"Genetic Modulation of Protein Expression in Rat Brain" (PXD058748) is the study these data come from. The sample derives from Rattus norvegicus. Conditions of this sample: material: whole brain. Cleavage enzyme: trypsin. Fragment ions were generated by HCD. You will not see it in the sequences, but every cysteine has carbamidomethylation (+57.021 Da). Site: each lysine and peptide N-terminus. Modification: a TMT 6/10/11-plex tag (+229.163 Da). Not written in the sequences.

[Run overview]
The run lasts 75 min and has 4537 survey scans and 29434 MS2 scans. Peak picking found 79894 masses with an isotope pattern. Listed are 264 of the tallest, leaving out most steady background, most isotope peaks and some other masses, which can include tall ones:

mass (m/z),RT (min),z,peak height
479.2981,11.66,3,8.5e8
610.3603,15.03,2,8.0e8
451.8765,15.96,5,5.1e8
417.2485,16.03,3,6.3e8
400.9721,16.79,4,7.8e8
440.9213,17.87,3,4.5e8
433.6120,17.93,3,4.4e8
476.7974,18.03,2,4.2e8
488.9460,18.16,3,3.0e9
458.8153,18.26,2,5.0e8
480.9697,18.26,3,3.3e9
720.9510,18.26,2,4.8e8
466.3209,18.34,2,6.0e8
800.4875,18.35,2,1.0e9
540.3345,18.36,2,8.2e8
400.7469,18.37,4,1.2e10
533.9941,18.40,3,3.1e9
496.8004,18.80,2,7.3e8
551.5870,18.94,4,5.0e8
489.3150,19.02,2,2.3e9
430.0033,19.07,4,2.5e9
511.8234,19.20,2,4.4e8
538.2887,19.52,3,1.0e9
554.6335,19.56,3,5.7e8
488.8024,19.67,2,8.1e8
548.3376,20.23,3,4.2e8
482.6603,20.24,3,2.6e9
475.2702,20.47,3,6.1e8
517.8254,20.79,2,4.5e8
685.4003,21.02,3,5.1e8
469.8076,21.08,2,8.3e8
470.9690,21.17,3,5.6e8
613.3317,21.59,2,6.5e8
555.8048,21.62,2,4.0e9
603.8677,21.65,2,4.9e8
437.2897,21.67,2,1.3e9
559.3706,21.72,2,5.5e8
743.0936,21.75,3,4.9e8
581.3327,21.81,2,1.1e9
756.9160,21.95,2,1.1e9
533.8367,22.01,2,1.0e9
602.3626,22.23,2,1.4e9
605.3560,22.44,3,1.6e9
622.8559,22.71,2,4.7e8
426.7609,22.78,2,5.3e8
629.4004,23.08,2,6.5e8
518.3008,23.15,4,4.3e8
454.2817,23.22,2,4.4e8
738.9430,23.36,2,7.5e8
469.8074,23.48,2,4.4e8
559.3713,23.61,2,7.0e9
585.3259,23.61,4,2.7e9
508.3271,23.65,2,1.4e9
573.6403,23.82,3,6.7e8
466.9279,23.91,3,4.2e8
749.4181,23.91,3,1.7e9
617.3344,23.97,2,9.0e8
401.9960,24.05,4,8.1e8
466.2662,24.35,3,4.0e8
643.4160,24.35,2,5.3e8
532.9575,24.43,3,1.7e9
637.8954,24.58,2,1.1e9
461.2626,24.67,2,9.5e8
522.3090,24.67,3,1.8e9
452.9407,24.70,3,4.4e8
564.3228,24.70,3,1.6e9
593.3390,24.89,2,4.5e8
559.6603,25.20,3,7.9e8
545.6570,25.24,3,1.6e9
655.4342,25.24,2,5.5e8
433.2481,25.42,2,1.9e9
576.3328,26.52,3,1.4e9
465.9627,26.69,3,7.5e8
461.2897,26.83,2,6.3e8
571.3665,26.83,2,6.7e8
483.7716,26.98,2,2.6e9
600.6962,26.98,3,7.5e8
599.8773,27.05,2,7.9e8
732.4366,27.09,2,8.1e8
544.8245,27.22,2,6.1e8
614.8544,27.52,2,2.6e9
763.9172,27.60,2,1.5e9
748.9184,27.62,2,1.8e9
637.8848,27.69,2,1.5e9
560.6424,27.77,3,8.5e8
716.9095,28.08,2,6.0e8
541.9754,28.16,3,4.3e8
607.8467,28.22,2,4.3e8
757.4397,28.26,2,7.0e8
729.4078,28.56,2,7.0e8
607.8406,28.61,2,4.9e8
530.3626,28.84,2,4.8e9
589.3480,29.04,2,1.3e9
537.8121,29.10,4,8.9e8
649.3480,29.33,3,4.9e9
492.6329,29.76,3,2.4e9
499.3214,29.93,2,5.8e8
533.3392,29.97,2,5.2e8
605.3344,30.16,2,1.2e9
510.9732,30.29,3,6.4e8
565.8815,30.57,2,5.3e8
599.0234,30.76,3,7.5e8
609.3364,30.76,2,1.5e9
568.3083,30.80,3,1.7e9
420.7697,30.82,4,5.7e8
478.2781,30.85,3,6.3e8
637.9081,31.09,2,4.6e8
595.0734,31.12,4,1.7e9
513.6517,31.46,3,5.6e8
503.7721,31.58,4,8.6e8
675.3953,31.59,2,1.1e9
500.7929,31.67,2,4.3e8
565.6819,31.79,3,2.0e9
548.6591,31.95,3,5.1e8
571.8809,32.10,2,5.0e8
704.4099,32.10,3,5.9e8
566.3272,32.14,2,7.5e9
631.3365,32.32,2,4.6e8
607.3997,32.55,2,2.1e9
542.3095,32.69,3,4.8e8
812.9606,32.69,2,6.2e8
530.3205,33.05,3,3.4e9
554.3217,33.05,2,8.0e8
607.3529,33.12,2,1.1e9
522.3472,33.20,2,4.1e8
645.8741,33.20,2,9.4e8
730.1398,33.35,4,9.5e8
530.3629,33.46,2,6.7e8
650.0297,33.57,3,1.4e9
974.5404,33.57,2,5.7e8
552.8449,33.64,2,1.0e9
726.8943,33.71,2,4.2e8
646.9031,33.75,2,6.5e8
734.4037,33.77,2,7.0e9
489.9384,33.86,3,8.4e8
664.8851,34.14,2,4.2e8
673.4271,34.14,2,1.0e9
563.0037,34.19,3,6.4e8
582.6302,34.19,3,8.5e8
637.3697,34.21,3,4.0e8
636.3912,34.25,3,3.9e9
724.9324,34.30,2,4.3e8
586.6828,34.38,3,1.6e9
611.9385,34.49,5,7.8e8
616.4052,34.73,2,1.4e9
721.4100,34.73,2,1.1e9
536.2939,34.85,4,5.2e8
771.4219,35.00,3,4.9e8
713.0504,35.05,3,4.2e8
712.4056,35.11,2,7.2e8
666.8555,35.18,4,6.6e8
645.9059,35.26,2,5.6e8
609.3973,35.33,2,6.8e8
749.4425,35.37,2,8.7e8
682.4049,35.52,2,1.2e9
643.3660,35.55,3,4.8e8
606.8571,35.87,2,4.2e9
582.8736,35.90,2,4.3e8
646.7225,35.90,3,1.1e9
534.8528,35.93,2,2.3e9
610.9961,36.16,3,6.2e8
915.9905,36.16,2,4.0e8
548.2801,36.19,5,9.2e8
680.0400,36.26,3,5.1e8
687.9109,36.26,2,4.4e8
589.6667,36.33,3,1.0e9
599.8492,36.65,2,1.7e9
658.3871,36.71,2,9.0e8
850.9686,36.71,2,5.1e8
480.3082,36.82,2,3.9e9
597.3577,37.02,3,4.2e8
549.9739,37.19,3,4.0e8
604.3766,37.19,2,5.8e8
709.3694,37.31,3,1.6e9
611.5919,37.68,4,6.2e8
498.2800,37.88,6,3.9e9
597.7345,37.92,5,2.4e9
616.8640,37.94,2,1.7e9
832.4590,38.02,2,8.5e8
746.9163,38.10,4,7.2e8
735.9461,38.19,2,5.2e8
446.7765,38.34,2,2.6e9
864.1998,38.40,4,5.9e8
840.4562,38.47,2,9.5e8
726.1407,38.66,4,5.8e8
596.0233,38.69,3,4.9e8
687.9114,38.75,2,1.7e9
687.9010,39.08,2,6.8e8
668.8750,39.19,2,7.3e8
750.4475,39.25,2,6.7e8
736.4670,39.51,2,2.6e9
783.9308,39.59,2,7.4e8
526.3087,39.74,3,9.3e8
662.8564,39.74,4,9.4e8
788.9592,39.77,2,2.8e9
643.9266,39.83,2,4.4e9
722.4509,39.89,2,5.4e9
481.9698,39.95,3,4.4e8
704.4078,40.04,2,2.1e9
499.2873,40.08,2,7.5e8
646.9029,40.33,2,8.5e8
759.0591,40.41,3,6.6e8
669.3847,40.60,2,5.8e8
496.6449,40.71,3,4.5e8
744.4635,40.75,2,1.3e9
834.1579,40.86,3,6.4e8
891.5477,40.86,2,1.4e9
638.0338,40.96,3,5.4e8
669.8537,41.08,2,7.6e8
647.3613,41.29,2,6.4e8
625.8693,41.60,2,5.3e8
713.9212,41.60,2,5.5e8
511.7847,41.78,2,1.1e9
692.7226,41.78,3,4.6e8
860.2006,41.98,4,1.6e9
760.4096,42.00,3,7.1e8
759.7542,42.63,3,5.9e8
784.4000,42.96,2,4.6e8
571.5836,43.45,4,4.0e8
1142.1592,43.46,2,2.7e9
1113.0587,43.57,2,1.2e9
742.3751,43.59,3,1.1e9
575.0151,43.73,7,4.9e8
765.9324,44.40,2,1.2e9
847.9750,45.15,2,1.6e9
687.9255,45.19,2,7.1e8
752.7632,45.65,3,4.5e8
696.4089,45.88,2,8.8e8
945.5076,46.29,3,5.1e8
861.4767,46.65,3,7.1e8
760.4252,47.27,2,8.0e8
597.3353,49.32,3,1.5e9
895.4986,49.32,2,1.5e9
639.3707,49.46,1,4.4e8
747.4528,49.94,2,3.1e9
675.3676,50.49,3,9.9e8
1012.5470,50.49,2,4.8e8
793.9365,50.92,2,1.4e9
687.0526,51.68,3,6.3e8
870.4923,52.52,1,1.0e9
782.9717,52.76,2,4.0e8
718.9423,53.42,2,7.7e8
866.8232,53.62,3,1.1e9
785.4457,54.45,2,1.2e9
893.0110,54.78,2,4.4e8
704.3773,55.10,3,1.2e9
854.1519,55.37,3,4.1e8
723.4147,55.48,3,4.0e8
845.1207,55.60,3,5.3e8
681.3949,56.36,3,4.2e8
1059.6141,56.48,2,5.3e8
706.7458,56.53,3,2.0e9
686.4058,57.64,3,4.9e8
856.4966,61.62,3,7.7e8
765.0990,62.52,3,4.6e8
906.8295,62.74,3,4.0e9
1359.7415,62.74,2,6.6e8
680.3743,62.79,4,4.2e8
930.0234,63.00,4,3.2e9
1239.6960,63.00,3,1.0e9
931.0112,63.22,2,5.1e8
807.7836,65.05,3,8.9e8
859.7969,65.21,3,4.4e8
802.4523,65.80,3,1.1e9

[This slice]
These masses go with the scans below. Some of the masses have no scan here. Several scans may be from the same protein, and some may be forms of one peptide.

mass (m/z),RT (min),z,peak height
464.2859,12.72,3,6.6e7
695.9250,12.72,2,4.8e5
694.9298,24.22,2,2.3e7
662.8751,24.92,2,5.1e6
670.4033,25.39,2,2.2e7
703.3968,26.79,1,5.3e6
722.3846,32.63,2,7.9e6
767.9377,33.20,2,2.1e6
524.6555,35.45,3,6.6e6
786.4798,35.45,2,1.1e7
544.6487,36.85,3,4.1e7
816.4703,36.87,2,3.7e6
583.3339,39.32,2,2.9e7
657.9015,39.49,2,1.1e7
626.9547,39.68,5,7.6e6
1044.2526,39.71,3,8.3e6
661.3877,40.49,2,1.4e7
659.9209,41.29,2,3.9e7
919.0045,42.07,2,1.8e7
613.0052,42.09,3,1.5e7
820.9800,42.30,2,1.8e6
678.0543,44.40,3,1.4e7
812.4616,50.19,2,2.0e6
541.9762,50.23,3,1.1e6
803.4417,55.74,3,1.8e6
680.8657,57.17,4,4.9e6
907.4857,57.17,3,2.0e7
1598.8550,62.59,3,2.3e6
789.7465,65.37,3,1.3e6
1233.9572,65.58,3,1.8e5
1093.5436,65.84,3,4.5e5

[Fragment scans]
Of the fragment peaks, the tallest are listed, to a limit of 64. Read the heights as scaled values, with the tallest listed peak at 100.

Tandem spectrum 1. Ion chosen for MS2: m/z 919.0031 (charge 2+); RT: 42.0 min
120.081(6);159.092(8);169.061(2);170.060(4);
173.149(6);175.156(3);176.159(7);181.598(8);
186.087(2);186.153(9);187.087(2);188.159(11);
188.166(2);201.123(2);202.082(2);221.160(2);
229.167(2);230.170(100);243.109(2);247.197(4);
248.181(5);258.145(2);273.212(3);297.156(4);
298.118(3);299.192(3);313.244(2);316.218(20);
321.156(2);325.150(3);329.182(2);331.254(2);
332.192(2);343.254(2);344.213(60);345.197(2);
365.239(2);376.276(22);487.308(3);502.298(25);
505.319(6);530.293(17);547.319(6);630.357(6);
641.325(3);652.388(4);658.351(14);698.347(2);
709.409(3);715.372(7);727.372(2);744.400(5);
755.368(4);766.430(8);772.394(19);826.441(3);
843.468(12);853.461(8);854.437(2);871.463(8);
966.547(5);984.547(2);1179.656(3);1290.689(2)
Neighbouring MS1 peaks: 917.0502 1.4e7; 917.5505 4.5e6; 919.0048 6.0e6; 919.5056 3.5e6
Assignments:
immonium F	120.081
immonium W	159.092
internal QG	186.087
internal LS	201.123
internal SGG	202.082
whole tag	230.170
internal QGG	243.109
internal LSG	258.145
a1	316.218
b1	344.213
y1	376.276
y2-H2O	487.308
a2	502.298
y2	505.319
b2	530.293
a3	630.357
b3-NH3	641.325
y3	652.388
b3	658.351
b4-NH3	698.347
y4	709.409
b4	715.372
a5	744.400
b5-NH3	755.368
y5	766.430
b5	772.394
a6	843.468
y6	853.461
b6-NH3	854.437
b6	871.463
y7	966.547
b7	984.547
y10	1179.656
y11-NH3	1290.689
Peptide call: NWQGGVLSGGFEK
How sure: 99%
Protein: Pyruvate dehydrogenase phosphatase regulatory subunit, mitochondrial (Pdpr, A0A8I5ZQQ3)

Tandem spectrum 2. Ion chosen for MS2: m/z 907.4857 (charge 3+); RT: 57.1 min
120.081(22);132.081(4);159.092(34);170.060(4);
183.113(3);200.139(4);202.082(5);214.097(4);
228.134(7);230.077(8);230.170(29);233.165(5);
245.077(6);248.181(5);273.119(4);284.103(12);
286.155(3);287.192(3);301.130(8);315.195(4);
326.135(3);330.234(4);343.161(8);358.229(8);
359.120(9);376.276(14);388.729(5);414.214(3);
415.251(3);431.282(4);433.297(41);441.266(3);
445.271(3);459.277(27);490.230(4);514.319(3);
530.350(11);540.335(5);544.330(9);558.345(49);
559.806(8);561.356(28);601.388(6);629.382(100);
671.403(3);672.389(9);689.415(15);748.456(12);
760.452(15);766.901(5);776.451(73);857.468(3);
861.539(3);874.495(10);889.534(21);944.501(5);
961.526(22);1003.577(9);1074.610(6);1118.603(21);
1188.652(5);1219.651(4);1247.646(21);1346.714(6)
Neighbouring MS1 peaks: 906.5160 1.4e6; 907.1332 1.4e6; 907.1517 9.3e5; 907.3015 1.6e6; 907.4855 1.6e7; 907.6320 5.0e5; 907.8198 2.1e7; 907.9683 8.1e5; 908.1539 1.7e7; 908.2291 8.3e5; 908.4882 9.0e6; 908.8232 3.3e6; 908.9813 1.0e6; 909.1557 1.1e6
Assignments:
immonium F	120.081
immonium W	159.092
internal LN-CO	200.139
internal SN	202.082
internal LN	228.134
internal ND	230.077
whole tag	230.170
internal DE	245.077
internal SNA	273.119
internal VW	286.155
b1	287.192
internal WN	301.130
a2	330.234
internal LND	343.161
b2	358.229
internal NDE	359.120
y1	376.276
internal WNL	414.214
a3	431.282
y2	433.297
b3-H2O	441.266
b3	459.277
internal FLND	490.230
a4	530.350
b4-H2O	540.335
y3-NH3	544.330
b4	558.345
y3	561.356
a5	601.388
b5	629.382
y4-H2O	671.403
y4-NH3	672.389
y4	689.415
a6	748.456
y5	760.452
b6	776.451
y6-NH3	857.468
a7	861.539
y6	874.495
b7	889.534
y7-NH3	944.501
y7	961.526
b8	1003.577
y8	1074.610
b9	1118.603
y9	1188.652
a10	1219.651
b10	1247.646
b11	1346.714
Peptide call: GATVAFLNDEVWNLSNAQQGK
How sure: 99%
Protein: Crystallin zeta like 1 (Cryzl1, Q5XI39)

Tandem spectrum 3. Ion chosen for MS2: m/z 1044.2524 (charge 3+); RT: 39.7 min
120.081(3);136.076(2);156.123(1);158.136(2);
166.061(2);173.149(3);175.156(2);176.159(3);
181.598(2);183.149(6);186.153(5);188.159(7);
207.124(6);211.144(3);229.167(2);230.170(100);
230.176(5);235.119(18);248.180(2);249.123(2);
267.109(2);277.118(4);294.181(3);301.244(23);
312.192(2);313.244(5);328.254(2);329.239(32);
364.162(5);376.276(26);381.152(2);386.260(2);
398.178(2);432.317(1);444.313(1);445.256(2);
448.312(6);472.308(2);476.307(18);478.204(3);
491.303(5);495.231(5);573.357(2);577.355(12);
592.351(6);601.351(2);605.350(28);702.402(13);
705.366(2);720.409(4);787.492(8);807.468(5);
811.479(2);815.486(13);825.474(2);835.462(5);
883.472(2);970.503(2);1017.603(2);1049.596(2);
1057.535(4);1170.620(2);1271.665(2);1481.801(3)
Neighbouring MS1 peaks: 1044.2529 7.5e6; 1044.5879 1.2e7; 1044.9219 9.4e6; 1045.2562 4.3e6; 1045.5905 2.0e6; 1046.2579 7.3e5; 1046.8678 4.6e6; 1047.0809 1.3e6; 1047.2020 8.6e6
Assignments:
immonium F	120.081
immonium Y	136.076
internal PL-CO	183.149
internal PH-CO	207.124
internal PL	211.144
whole tag	230.170
internal PH	235.119
internal FE-CO	249.123
internal HE	267.109
internal FE	277.118
internal PLT-H2O	294.181
a1	301.244
internal PLT	312.192
b1	329.239
internal PHE	364.162
y1	376.276
internal HEN	381.152
internal NK-CO	444.313
internal PLPH	445.256
a2	448.312
internal NK	472.308
b2	476.307
internal PHEN	478.204
y2	491.303
a3	577.355
y3	592.351
internal ENK	601.351
b3	605.350
b4	702.402
y4	720.409
a5	787.492
b5	815.486
b10++	825.474
internal PHENK	835.462
y5	883.472
y6	970.503
b7	1049.596
y7	1057.535
y8	1170.620
y9	1271.665
y11	1481.801
Peptide call: VFEPLPHENKPLTLSSYQTDK
How sure: 99%
Protein: Cystatin-B (Cstb, P01041)

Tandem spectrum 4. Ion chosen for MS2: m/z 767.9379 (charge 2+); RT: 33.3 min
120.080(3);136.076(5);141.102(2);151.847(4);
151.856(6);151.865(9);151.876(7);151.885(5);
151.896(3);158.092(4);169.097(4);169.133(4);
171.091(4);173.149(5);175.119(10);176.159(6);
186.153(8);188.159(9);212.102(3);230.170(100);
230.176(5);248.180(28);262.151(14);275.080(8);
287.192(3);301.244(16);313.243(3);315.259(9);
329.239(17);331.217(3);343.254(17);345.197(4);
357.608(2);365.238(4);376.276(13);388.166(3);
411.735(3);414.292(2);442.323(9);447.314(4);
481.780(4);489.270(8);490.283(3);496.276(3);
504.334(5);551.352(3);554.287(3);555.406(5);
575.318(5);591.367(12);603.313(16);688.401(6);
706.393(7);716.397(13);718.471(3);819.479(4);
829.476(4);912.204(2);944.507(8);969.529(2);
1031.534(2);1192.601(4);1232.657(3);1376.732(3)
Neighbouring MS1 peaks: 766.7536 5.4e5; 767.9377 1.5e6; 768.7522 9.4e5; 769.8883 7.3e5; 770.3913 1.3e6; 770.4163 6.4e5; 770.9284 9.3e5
Assignments:
whole tag	230.170
a1	301.244
b1	329.239
y1	376.276
internal CNL	388.166
y2	447.314
b2	489.270
y3	504.334
a3	575.318
y4	591.367
b3	603.313
a4	688.401
y5	706.393
b4	716.397
y6	819.479
b5	829.476
b6	944.507
b7	1031.534
Peptide call: VCNLIDSGAK
How sure: 99%
Protein: Methylmalonate-semialdehyde/malonate-semialdehyde dehydrogenase [acylating], mitochondrial (Aldh6a1, Q02253)

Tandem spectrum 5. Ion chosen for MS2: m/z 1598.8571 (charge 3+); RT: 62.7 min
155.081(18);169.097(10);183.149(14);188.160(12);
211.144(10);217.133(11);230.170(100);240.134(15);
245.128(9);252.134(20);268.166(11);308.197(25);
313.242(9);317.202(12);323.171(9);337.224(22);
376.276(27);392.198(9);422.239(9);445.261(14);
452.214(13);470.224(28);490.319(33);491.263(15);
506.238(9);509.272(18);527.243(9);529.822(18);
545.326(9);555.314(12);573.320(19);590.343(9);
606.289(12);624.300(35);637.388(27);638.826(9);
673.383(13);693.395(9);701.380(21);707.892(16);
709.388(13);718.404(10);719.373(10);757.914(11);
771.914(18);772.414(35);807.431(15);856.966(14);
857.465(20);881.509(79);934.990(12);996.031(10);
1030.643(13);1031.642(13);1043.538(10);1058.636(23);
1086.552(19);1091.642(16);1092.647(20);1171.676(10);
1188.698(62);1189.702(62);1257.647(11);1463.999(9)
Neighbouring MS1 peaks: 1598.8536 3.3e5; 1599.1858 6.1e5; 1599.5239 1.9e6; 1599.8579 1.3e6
Assignments:
whole tag	230.170
internal PAA	240.134
internal PGP	252.134
internal IPG	268.166
internal PPL	308.197
b1	317.202
y1	376.276
internal PFF	392.198
internal PGPLG	422.239
b2	445.261
internal PAATE	470.224
y2	490.319
internal PFFN	506.238
internal PGPLGS	509.272
b5++	529.822
a3	545.326
b3-H2O	555.314
b3	573.320
y3	637.388
a4	673.383
b4	701.380
b9++	771.914
b10++	807.431
b11++	856.966
b11++ M+1	857.465
y5	881.509
b13-H2O++	934.990
a5	1030.643
a5 M+1	1031.642
b5	1058.636
b16-NH3++	1086.552
y7	1091.642
y7 M+1	1092.647
y8-NH3	1171.676
y8	1188.698
y8 M+1	1189.702
Peptide call: SQQQKPEEEAVSSSQSPAATEIPGPLGSDLVPPLPFFNK
How sure: 90%
Protein: Reticulon-1 (Rtn1, Q64548)

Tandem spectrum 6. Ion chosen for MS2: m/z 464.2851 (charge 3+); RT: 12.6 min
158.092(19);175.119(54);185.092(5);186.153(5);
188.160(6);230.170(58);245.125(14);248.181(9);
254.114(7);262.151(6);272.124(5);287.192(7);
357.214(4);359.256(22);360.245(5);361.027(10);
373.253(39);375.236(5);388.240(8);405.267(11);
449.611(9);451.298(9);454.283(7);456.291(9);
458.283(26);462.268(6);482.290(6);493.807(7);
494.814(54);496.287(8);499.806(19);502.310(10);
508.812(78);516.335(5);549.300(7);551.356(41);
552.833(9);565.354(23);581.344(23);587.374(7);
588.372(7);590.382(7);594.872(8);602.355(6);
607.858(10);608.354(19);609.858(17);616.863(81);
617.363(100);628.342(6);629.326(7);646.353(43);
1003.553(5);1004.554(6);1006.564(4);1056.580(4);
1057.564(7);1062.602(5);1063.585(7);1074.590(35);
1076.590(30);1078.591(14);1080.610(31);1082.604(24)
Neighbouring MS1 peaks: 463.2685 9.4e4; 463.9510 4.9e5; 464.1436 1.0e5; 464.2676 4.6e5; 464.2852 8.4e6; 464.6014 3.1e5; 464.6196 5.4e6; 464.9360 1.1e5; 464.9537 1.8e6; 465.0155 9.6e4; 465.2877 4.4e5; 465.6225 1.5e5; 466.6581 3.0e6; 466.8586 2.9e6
Assignments:
y1-NH3	158.092
y1	175.119
whole tag	230.170
y2-NH3	245.125
internal PSS-H2O	254.114
y2	262.151
internal PSS	272.124
b1	287.192
a2	360.245
b3++	373.253
y3	375.236
b2	388.240
b5-H2O++	456.291
p-H2O+++	458.283
y4	462.268
b6-H2O++	499.806
y7++	502.310
b6++	508.812
y5	549.300
y8++	552.833
b7++	565.354
y6-H2O	628.342
y6-NH3	629.326
y6	646.353
Peptide call: GTKPSSLSR
How sure: 99%
Protein: Tyrosine 3-monooxygenase (Th, P04177)

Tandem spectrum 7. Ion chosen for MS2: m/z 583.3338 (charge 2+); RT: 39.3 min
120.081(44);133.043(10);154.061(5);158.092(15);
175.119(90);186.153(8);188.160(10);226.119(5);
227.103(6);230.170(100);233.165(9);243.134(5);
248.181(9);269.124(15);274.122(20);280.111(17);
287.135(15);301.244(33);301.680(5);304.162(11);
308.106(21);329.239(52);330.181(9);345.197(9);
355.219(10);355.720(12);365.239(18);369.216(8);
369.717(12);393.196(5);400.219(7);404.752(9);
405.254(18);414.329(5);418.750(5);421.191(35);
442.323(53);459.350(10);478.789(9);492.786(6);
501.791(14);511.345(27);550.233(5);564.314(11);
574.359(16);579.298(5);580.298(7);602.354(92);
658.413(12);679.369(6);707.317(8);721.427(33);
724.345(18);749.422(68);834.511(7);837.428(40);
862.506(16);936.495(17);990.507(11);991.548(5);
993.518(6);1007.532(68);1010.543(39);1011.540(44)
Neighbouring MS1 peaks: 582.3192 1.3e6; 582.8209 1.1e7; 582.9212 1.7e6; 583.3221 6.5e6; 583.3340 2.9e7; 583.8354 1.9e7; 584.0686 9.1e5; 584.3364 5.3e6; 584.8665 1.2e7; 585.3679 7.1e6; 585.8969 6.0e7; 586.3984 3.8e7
Assignments:
immonium F	120.081
immonium C(cam)	133.043
y1-NH3	158.092
y1	175.119
whole tag	230.170
internal IE	243.134
internal IC	274.122
internal CF-CO	280.111
y2-NH3	287.135
a1	301.244
y2	304.162
internal CF	308.106
b1	329.239
y3-NH3	400.219
a2	414.329
internal ICF	421.191
b2	442.323
internal CFIE	550.233
y4	564.314
a3	574.359
b3	602.354
y5-NH3	707.317
a4	721.427
y5	724.345
b4	749.422
a5	834.511
y6	837.428
b5	862.506
b6	991.548
Peptide call: VICFIER
How sure: 99%
Protein: Protocadherin 9 (Pcdh9, A0A8I5ZK96)

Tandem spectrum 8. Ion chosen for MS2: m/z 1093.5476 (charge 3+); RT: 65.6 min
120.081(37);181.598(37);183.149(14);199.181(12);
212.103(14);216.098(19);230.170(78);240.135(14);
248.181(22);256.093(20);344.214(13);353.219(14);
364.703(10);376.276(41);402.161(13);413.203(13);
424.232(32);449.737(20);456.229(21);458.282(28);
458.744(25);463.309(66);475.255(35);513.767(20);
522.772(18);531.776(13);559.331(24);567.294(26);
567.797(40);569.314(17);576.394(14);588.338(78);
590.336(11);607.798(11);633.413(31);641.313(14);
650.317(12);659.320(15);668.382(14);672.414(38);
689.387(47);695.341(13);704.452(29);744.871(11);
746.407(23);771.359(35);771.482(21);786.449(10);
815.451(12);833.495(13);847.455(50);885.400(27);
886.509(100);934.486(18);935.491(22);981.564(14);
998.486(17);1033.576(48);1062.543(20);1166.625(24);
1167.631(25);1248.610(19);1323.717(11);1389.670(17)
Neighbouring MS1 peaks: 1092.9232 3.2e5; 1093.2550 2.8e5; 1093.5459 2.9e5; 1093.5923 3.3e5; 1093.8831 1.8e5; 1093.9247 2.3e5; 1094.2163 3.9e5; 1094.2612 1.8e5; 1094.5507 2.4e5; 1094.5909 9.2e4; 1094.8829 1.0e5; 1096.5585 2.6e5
Assignments:
immonium F	120.081
whole tag	230.170
internal PISD	413.203
b2	458.282
internal LVDF	475.255
b3	559.331
internal PISDLD	641.313
b4	672.414
y7	771.359
b5	771.482
y8	885.400
b6	886.509
y9	998.486
b7	1033.576
Peptide call: LDTLVDFPISDLDMSEFLINPNAGPCR
How sure: 90%
Protein: Ubiquitin carboxyl-terminal hydrolase 15 (Usp15, Q9R085)

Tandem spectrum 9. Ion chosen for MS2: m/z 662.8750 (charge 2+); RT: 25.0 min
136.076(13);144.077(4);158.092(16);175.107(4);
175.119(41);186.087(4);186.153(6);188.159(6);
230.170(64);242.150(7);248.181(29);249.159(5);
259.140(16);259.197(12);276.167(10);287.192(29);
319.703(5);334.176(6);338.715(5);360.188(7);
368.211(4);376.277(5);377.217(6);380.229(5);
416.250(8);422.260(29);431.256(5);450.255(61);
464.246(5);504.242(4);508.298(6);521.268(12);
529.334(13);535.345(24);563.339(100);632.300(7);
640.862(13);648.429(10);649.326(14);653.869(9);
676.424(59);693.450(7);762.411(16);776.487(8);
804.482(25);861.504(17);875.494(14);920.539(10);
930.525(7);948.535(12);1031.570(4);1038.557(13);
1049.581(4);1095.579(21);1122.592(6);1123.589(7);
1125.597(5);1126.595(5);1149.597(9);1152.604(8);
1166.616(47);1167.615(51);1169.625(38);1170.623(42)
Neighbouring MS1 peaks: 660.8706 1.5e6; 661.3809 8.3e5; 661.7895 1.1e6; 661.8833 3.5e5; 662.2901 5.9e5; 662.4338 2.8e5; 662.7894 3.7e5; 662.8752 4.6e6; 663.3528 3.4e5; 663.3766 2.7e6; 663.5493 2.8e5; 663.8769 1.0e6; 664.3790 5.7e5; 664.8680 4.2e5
Assignments:
immonium Y	136.076
y1-NH3	158.092
y1	175.119
internal QG	186.087
whole tag	230.170
internal LQ	242.150
y2-NH3	259.140
a1	259.197
y2	276.167
b1	287.192
y3-NH3	360.188
y3	377.217
a2	422.260
b2	450.255
y4	464.246
y5-NH3	504.242
y5	521.268
a3	535.345
b3	563.339
y6-NH3	632.300
a4	648.429
y6	649.326
p-H2O++	653.869
b4	676.424
y7	762.411
a5	776.487
b5	804.482
b6	861.504
y8	875.494
a7	920.539
b7-H2O	930.525
b7	948.535
b8-H2O	1031.570
y9	1038.557
b8	1049.581
Peptide call: GYLLQGSTTR
How sure: 99%
Protein: CUB and Sushi multiple domains 2 (Csmd2, A0ABK0LJ80)

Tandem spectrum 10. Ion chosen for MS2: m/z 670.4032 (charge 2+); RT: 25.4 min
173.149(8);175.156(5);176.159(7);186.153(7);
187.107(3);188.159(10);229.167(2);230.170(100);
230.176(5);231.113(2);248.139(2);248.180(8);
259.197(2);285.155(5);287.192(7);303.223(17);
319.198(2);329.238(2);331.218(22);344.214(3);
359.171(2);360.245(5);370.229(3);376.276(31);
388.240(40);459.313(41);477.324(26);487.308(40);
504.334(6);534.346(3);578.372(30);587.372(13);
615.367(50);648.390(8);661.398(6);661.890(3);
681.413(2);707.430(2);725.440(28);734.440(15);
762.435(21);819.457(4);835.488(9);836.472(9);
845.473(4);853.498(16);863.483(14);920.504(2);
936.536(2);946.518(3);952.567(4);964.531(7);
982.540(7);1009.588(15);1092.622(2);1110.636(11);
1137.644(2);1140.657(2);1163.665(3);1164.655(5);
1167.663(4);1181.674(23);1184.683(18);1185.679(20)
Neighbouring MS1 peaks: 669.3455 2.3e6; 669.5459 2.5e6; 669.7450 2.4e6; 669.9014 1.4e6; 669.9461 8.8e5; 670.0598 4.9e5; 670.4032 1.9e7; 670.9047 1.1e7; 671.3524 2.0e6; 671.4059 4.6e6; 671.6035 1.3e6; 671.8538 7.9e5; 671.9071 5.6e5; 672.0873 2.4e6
Assignments:
whole tag	230.170
internal GVQ	285.155
a1	303.223
b1	331.218
a2	360.245
b2-H2O	370.229
y1	376.276
b2	388.240
a3	459.313
y2	477.324
b3	487.308
y3	578.372
a4	587.372
b4	615.367
p-H2O++	661.398
p-NH3++	661.890
y4-H2O	707.430
y4	725.440
a5	734.440
b5	762.435
y5-H2O	835.488
y5-NH3	836.472
b6-H2O	845.473
y5	853.498
b6	863.483
a7	936.536
b7-H2O	946.518
y6	952.567
b7	964.531
y7	1009.588
Peptide call: TGVQFTTK
How sure: 99%
Protein: Signal transducer and activator of transcription 3 (Stat3, P52631)

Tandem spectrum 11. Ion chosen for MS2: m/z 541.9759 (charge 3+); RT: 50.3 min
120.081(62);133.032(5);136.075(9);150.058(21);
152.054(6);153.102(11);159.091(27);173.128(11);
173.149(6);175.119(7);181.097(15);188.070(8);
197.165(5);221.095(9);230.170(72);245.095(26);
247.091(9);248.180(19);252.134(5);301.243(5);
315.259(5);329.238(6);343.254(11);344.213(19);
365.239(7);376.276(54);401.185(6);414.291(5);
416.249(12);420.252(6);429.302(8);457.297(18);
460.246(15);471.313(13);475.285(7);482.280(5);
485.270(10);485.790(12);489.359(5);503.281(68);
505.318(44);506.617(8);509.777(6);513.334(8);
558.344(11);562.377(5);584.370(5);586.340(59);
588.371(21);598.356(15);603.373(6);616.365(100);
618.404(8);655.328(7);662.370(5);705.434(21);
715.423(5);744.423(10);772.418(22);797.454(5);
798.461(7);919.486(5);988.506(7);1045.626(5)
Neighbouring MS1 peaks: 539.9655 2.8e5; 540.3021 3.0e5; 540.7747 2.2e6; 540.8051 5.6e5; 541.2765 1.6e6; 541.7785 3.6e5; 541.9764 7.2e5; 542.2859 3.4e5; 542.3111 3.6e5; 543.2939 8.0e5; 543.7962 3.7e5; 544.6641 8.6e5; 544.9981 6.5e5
Assignments:
immonium F	120.081
immonium W	159.091
whole tag	230.170
b1	344.213
y1	376.276
a2	429.302
b2	457.297
y2	505.318
a3	558.344
b3	586.340
y3	618.404
y4	705.434
a4	744.423
b4	772.418
b5	919.486
b6-H2O	988.506
Peptide call: NIEWFSIEK
How sure: 99%
Protein: Decapping mRNA 2 (Dcp2, A0A096MK19)

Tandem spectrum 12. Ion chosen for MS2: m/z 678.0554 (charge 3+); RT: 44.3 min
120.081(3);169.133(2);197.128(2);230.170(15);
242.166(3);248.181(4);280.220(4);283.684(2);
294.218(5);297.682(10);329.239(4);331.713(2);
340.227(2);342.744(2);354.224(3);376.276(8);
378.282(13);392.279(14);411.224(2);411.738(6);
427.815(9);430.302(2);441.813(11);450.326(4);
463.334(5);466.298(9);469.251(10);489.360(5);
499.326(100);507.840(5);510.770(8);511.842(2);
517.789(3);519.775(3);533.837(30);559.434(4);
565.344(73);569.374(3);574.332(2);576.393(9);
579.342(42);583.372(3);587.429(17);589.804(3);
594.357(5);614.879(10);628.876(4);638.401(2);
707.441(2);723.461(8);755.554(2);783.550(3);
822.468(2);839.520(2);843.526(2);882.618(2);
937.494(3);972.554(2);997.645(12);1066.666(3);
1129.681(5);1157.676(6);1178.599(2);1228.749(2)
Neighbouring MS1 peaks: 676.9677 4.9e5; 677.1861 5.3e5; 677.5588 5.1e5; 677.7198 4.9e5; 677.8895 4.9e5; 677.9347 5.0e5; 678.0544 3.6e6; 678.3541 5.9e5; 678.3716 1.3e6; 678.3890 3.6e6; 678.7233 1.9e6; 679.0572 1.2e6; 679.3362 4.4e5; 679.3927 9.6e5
Assignments:
immonium F	120.081
whole tag	230.170
b3++	297.682
b1	329.239
b4++	354.224
y1	376.276
b5++	411.738
b2	466.298
b6++	469.251
y2	489.360
b7-H2O++	510.770
b7++	519.775
y3	576.393
b9-H2O++	589.804
b3	594.357
b4	707.441
y4	723.461
b5	822.468
b6	937.494
b9-H2O	1178.599
Peptide call: VHQLDDTASIFSLK
How sure: 99%
Protein: Cyclin-dependent kinase 18 (Cdk18, O35832)

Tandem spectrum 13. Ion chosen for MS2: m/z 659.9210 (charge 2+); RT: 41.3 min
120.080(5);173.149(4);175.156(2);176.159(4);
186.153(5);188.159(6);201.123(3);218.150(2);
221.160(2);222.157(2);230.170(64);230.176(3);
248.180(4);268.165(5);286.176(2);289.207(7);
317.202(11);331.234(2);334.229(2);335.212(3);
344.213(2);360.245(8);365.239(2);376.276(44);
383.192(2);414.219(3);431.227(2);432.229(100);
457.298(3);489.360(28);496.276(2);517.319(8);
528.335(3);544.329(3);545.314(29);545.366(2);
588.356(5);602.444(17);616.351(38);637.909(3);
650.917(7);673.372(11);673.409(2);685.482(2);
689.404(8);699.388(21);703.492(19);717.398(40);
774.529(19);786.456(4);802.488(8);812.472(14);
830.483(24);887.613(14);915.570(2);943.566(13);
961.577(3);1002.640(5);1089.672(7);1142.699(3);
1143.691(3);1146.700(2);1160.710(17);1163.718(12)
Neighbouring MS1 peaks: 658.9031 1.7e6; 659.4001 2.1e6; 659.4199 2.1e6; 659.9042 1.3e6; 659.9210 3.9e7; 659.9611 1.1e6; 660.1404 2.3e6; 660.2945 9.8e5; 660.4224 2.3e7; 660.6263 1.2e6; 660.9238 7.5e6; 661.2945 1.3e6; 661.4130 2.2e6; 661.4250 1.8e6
Assignments:
whole tag	230.170
internal IAT-H2O	268.165
internal IAT	286.176
a1	289.207
b1	317.202
y1	376.276
b2-H2O	414.219
b2	432.229
y2	489.360
a3	517.319
b3	545.314
a4	588.356
y3	602.444
b4	616.351
p-H2O++	650.917
y4-H2O	685.482
a5	689.404
b5-H2O	699.388
y4	703.492
b5	717.398
y5	774.529
a6	802.488
b6-H2O	812.472
b6	830.483
y6	887.613
a7	915.570
b7	943.566
y7	1002.640
Peptide call: SDIATLLK
How sure: 99%
Protein: Ubiquitin carboxyl-terminal hydrolase 15 (Usp15, Q9R085)

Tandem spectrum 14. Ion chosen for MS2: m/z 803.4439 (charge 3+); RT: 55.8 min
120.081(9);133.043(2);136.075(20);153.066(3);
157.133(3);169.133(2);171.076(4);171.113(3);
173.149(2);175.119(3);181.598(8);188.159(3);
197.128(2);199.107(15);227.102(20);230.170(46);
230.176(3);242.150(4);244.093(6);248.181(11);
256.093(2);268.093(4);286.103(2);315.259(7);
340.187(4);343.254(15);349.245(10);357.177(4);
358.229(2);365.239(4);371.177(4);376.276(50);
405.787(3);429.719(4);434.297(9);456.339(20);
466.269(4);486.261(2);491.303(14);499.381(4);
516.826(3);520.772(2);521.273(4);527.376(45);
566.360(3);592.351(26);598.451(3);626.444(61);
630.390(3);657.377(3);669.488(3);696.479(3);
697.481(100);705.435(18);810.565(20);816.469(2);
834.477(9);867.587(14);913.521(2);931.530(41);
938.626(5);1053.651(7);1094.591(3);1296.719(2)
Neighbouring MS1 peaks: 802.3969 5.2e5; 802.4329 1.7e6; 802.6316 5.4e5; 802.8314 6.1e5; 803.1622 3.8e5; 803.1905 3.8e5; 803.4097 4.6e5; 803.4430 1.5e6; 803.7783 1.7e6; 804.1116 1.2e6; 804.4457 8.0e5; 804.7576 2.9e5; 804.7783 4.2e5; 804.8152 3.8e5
Assignments:
immonium C(cam)	133.043
immonium Y	136.075
internal AV	171.113
internal PE-CO	199.107
internal PE	227.102
whole tag	230.170
internal AVA	242.150
internal GAD	244.093
a1	315.259
internal PEL	340.187
b1	343.254
internal IGAD	357.177
y1	376.276
b2	456.339
y6++	466.269
y2	491.303
a3	499.381
b3	527.376
y3	592.351
a4	598.451
b4	626.444
a5	669.488
b5	697.481
y4	705.435
b6	810.565
y5-H2O	816.469
y5	834.477
b7	867.587
y6-H2O	913.521
y6	931.530
b8	938.626
b9	1053.651
y7	1094.591
b11-H2O	1296.719
Peptide call: LLAVAIGADCTYPELTDK
How sure: 99%
Protein: DIS3 homolog, exosome endoribonuclease and 3'-5' exoribonuclease (Dis3, F7EPZ4)

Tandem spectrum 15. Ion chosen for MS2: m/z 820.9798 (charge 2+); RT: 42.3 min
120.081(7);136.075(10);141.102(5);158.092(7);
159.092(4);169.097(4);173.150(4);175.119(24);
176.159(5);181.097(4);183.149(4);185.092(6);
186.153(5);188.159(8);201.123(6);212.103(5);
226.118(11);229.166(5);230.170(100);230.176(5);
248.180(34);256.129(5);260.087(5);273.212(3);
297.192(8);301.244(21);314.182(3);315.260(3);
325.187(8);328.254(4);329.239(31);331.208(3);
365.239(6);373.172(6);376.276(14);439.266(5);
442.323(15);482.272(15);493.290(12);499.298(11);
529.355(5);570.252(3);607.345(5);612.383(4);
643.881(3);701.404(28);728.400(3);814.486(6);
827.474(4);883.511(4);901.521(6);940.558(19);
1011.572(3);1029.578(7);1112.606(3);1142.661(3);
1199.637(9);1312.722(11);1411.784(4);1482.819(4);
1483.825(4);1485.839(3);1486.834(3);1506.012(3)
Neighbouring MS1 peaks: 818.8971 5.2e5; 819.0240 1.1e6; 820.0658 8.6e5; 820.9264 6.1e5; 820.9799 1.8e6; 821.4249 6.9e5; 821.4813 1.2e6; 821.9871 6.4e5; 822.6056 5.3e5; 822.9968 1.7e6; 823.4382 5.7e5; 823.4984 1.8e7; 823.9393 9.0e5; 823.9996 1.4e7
Assignments:
internal PA-CO	141.102
y1-NH3	158.092
internal PA	169.097
y1	175.119
internal LS	201.123
internal PAG	226.118
whole tag	230.170
internal SGD	260.087
a1	301.244
y3-NH3	314.182
internal PAGV	325.187
b1	329.239
y3	331.208
internal LSGD	373.172
b2	442.323
y5-NH3	482.272
y5	499.298
b3	529.355
y6	612.383
b5	701.404
b6	814.486
y8	827.474
b7-H2O	883.511
b7	901.521
y9	940.558
b8-H2O	1011.572
b8	1029.578
y11	1112.606
b9	1142.661
y12	1199.637
y13	1312.722
Peptide call: VLSGDLSQLPAGVR
How sure: 99%
Protein: Phosphoenolpyruvate carboxykinase [GTP], mitochondrial (Pck2, F1LQJ7)

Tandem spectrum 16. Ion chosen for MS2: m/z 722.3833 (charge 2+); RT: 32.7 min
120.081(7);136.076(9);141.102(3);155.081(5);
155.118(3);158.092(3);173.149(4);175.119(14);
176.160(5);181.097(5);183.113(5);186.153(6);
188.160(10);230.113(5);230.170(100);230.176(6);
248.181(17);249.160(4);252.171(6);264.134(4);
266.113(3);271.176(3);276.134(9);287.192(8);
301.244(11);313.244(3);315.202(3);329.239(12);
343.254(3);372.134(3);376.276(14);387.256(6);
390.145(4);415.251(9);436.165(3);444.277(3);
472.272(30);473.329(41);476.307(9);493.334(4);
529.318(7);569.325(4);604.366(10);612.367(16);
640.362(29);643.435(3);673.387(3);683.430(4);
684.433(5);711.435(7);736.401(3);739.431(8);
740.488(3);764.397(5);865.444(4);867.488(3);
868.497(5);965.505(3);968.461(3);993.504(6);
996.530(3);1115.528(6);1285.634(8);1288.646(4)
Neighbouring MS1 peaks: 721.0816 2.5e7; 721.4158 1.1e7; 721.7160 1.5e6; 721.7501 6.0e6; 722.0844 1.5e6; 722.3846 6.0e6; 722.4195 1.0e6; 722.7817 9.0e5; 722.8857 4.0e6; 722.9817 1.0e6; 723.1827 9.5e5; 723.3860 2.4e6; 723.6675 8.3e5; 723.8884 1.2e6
Assignments:
immonium F	120.081
immonium Y	136.076
y1-NH3	158.092
y1	175.119
whole tag	230.170
y2-NH3	271.176
a1	301.244
b1	329.239
b2	476.307
b3	604.366
a4	736.401
b4	764.397
b5	865.444
a6	965.505
y7	968.461
b6	993.504
y8	1115.528
Peptide call: VFQCTQYIR
How sure: 99%
Protein: Tyrosine 3-monooxygenase (Th, P04177)

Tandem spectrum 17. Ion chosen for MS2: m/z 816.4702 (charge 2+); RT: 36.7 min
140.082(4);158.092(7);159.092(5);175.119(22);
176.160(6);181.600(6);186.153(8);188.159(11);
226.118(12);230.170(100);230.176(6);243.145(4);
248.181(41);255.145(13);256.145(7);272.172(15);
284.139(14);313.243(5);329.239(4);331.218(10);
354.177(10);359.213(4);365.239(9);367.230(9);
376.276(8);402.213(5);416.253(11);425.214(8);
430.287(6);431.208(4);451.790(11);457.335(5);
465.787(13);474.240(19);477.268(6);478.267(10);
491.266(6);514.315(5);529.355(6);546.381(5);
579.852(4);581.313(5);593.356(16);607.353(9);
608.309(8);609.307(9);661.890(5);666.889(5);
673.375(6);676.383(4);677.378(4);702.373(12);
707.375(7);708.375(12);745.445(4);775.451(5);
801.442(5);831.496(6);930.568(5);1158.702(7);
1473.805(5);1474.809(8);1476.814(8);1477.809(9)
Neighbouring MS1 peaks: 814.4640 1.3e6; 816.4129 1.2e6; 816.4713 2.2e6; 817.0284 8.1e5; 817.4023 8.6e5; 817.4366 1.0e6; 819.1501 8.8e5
Assignments:
y1-NH3	158.092
immonium W	159.092
y1	175.119
whole tag	230.170
y2-NH3	255.145
y2	272.172
a1	331.218
b1	359.213
y3-NH3	402.213
internal PWF	431.208
b4++	465.787
b2	474.240
b5++	514.315
y7++	579.852
b6++	607.353
y5	702.373
y6	801.442
b3	831.496
b4	930.568
y7	1158.702
Peptide call: EDKVPWFPR
How sure: 99%
Protein: Tyrosine 3-monooxygenase (Th, P04177)

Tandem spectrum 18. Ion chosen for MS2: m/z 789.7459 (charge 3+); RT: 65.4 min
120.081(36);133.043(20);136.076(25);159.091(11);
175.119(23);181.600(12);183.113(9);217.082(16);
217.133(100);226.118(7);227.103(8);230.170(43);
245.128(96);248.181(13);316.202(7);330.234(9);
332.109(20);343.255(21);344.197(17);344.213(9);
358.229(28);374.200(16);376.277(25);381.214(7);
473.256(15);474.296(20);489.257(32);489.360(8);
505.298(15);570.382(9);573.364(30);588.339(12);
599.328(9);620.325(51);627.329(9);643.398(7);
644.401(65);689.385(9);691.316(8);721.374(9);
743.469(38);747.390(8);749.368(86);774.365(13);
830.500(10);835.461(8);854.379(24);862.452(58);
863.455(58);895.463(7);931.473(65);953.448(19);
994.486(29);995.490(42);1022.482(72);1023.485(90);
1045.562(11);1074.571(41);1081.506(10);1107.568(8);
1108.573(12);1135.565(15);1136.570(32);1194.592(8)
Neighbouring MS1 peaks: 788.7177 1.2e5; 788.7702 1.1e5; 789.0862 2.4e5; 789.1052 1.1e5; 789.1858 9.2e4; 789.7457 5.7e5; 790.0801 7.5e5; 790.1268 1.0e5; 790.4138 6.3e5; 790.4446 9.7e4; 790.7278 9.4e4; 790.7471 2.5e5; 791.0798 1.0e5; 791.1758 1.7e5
Assignments:
immonium Y	136.076
immonium W	159.091
y1	175.119
whole tag	230.170
internal SED	332.109
b1	343.255
b2	474.296
y3	489.257
b3	573.364
b4	644.401
y5	691.316
b5	743.469
b6	830.500
y6	854.379
y7	953.448
b8	1074.571
y8	1081.506
y9	1194.592
Peptide call: LMVAVSEDVLQVYSDWQR
How sure: 99%
Protein: TBC1 domain family member 24 (Tbc1d24, A0A0G2K5B0)

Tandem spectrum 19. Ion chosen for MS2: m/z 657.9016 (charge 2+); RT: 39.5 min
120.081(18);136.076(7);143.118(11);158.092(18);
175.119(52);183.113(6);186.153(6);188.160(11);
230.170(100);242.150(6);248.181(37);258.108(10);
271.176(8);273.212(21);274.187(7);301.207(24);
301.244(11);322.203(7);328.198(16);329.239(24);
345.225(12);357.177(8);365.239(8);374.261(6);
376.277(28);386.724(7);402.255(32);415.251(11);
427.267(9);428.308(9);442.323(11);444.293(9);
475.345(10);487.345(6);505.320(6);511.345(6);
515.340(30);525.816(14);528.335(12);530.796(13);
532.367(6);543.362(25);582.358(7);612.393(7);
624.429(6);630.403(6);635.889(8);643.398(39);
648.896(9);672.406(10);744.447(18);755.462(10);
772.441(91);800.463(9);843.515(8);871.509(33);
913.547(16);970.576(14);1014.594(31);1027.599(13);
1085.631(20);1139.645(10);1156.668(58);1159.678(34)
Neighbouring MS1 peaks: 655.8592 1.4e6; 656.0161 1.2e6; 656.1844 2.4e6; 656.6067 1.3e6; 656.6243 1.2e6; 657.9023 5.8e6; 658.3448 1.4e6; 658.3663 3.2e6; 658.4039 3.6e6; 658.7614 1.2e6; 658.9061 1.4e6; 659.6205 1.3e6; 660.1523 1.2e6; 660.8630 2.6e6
Assignments:
y1-NH3	158.092
y1	175.119
whole tag	230.170
internal LQ	242.150
internal QE	258.108
y2-NH3	271.176
a1	273.212
b1	301.207
y3-NH3	328.198
y3	345.225
internal QEV	357.177
a2	374.261
b2	402.255
y4-NH3	427.267
y4	444.293
a3	487.345
b3	515.340
y5	543.362
b4	643.398
p-H2O++	648.896
y6	672.406
a5	744.447
b5	772.441
y7	800.463
a6	843.515
b6	871.509
y8	913.547
b7	970.576
y9	1014.594
b8	1027.599
Peptide call: ATLQEVVGLR
How sure: 99%
Protein: Immunoglobulin superfamily member 8 (Igsf8, A0A8I6ANQ3)

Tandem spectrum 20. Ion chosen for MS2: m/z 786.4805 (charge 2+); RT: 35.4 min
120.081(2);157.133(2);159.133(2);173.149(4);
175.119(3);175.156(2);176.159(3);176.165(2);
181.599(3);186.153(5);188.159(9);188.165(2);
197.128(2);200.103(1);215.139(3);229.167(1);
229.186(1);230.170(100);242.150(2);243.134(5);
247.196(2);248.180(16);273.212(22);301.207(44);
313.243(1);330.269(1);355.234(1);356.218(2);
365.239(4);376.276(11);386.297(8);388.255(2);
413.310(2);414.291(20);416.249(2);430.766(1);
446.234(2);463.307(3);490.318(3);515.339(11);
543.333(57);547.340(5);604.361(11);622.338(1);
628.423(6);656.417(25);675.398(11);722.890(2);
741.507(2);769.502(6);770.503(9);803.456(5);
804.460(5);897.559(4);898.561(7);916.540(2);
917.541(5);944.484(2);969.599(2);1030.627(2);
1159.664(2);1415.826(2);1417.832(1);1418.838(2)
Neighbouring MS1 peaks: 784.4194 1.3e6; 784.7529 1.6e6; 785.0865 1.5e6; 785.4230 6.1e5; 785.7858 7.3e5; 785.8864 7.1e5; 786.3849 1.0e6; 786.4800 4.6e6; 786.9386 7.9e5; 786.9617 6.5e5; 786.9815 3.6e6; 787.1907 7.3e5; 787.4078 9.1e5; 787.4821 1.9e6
Assignments:
internal QA	200.103
internal IE-CO	215.139
whole tag	230.170
internal IQ	242.150
internal IE	243.134
a1	273.212
b1	301.207
internal LIQ	355.234
internal IEL	356.218
y1	376.276
a2	386.297
b2	414.291
y2	490.318
a3	515.339
b3	543.333
y3	547.340
y4	604.361
a4	628.423
b4	656.417
y5	675.398
a5	741.507
b5	769.502
y6	803.456
y6 M+1	804.460
b6	897.559
y7	916.540
Peptide call: AIELIQAGGNK
How sure: 99%
Protein: Membrane-associated guanylate kinase, WW and PDZ domain-containing protein 3 (Magi3, Q9JK71)

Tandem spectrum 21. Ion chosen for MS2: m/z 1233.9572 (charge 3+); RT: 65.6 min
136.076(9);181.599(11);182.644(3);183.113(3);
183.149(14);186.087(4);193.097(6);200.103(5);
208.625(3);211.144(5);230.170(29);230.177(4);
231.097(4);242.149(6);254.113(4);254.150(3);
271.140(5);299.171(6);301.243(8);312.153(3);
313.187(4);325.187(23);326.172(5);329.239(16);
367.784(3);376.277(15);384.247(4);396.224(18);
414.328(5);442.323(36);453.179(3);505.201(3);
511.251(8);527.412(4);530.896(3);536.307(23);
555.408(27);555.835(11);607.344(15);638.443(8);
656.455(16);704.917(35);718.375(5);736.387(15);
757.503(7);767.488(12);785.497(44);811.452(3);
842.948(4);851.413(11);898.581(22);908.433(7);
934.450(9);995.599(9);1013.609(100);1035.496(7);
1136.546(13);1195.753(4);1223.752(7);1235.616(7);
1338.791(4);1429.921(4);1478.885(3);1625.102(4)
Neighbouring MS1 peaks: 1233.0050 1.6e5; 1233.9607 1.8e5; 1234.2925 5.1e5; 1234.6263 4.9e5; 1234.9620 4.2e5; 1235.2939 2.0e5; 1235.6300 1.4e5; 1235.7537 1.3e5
Assignments:
immonium Y	136.076
internal PI-CO	183.149
internal NA	186.087
internal QA	200.103
internal PI	211.144
whole tag	230.170
internal TE	231.097
internal LQ	242.149
internal QAA	271.140
internal INA	299.171
a1	301.243
internal ALQ	313.187
internal PIN	325.187
internal IDP	326.172
b1	329.239
y1	376.277
internal PINA	396.224
a2	414.328
b2	442.323
a3	527.412
y2	536.307
b3	555.408
y3	607.344
b4-H2O	638.443
b4	656.455
y4-H2O	718.375
y4	736.387
a5	757.503
b5-H2O	767.488
b5	785.497
y5	851.413
b6	898.581
b7-H2O	995.599
b7	1013.609
a9	1195.753
b9	1223.752
Peptide call: VIITEIDPINALQAAM(ox)EGYEVTTMDEACK
How sure: 55%
Could also be: VIITEIDPINALQAAMEGYEVTTM(ox)DEACK (35%)
Same sequence; the site is what is uncertain.
Protein: Adenosylhomocysteinase (Ahcy, P10760)

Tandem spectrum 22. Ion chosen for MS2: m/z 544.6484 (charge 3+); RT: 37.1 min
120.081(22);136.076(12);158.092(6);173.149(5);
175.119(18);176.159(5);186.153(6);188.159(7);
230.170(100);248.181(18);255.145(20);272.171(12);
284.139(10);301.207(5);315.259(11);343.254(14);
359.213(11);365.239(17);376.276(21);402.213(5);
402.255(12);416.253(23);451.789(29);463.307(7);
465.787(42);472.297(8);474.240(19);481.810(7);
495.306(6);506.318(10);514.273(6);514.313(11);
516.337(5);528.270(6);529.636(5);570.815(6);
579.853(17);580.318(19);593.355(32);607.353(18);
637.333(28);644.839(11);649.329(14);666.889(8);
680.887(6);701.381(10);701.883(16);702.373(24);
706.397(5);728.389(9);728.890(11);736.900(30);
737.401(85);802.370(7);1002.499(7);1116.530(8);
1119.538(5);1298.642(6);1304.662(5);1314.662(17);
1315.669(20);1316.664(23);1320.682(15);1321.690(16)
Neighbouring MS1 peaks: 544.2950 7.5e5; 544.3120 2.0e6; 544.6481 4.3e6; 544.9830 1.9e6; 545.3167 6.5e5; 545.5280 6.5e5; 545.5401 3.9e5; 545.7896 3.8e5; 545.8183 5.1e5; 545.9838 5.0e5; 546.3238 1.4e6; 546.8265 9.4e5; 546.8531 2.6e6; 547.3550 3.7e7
The same neutral mass as scan 17, at another charge and at about the same time. Recurring here: scan 17's b2, b4++, b5++, b6++, y1, y2, y5 and y7++.
Assignments:
immonium F	120.081
y1-NH3	158.092
y1	175.119
whole tag	230.170
y2-NH3	255.145
y2	272.171
b1	359.213
y3-NH3	402.213
b3++	416.253
b4++	465.787
b2	474.240
b5++	514.313
y7++	579.853
b6++	607.353
b7++	680.887
y5	702.373
Peptide call: EDKVPWFPR
How sure: 99%
Protein: Tyrosine 3-monooxygenase (Th, P04177)

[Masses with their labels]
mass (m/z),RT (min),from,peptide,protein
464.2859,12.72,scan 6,GTKPSSLSR,Th
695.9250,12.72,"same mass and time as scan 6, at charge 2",GTKPSSLSR,Th
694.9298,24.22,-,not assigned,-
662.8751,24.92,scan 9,GYLLQGSTTR,Csmd2
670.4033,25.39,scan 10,TGVQFTTK,Stat3
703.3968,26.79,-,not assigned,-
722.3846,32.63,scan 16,VFQCTQYIR,Th
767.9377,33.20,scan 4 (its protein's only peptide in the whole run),VCNLIDSGAK,Aldh6a1 (rests on one peptide)
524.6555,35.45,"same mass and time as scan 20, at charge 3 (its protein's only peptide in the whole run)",AIELIQAGGNK,Magi3 (rests on one peptide)
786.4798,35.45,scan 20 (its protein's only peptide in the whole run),AIELIQAGGNK,Magi3 (rests on one peptide)
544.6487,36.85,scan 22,EDKVPWFPR,Th
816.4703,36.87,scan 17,EDKVPWFPR,Th
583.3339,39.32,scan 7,VICFIER,Pcdh9
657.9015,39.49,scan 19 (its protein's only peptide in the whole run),ATLQEVVGLR,Igsf8 (rests on one peptide)
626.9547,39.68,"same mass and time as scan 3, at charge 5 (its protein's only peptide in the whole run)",VFEPLPHENKPLTLSSYQTDK,Cstb (rests on one peptide)
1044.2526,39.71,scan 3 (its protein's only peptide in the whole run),VFEPLPHENKPLTLSSYQTDK,Cstb (rests on one peptide)
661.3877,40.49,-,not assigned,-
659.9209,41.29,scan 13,SDIATLLK,Usp15
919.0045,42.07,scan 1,NWQGGVLSGGFEK,Pdpr
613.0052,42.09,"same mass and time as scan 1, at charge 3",NWQGGVLSGGFEK,Pdpr
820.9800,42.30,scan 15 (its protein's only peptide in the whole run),VLSGDLSQLPAGVR,Pck2 (rests on one peptide)
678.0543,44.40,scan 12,VHQLDDTASIFSLK,Cdk18
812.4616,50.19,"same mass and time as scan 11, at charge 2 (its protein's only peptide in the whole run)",NIEWFSIEK,Dcp2 (rests on one peptide)
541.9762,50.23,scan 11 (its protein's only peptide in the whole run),NIEWFSIEK,Dcp2 (rests on one peptide)
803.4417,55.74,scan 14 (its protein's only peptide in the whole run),LLAVAIGADCTYPELTDK,Dis3 (rests on one peptide)
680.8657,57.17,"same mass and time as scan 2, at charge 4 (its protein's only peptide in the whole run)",GATVAFLNDEVWNLSNAQQGK,Cryzl1 (rests on one peptide)
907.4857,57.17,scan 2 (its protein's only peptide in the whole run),GATVAFLNDEVWNLSNAQQGK,Cryzl1 (rests on one peptide)
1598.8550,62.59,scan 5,SQQQKPEEEAVSSSQSPAATEIPGPLGSDLVPPLPFFNK,Rtn1
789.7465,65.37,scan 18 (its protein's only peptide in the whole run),LMVAVSEDVLQVYSDWQR,Tbc1d24 (rests on one peptide)
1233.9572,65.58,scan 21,VIITEIDPINALQAAM(ox)EGYEVTTMDEACK (site uncertain),Ahcy
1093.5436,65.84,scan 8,LDTLVDFPISDLDMSEFLINPNAGPCR,Usp15

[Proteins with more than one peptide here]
- Scans 6, 16, 17 and 22: 3 peptides of Tyrosine 3-monooxygenase (Th, P04177). These scans cover residues 91-99, 161-169 and 308-316 of its 498 residues.
- Scans 8 and 13: 2 peptides of Ubiquitin carboxyl-terminal hydrolase 15 (Usp15, Q9R085). These scans cover residues 14-21 and 819-845 of its 952 residues.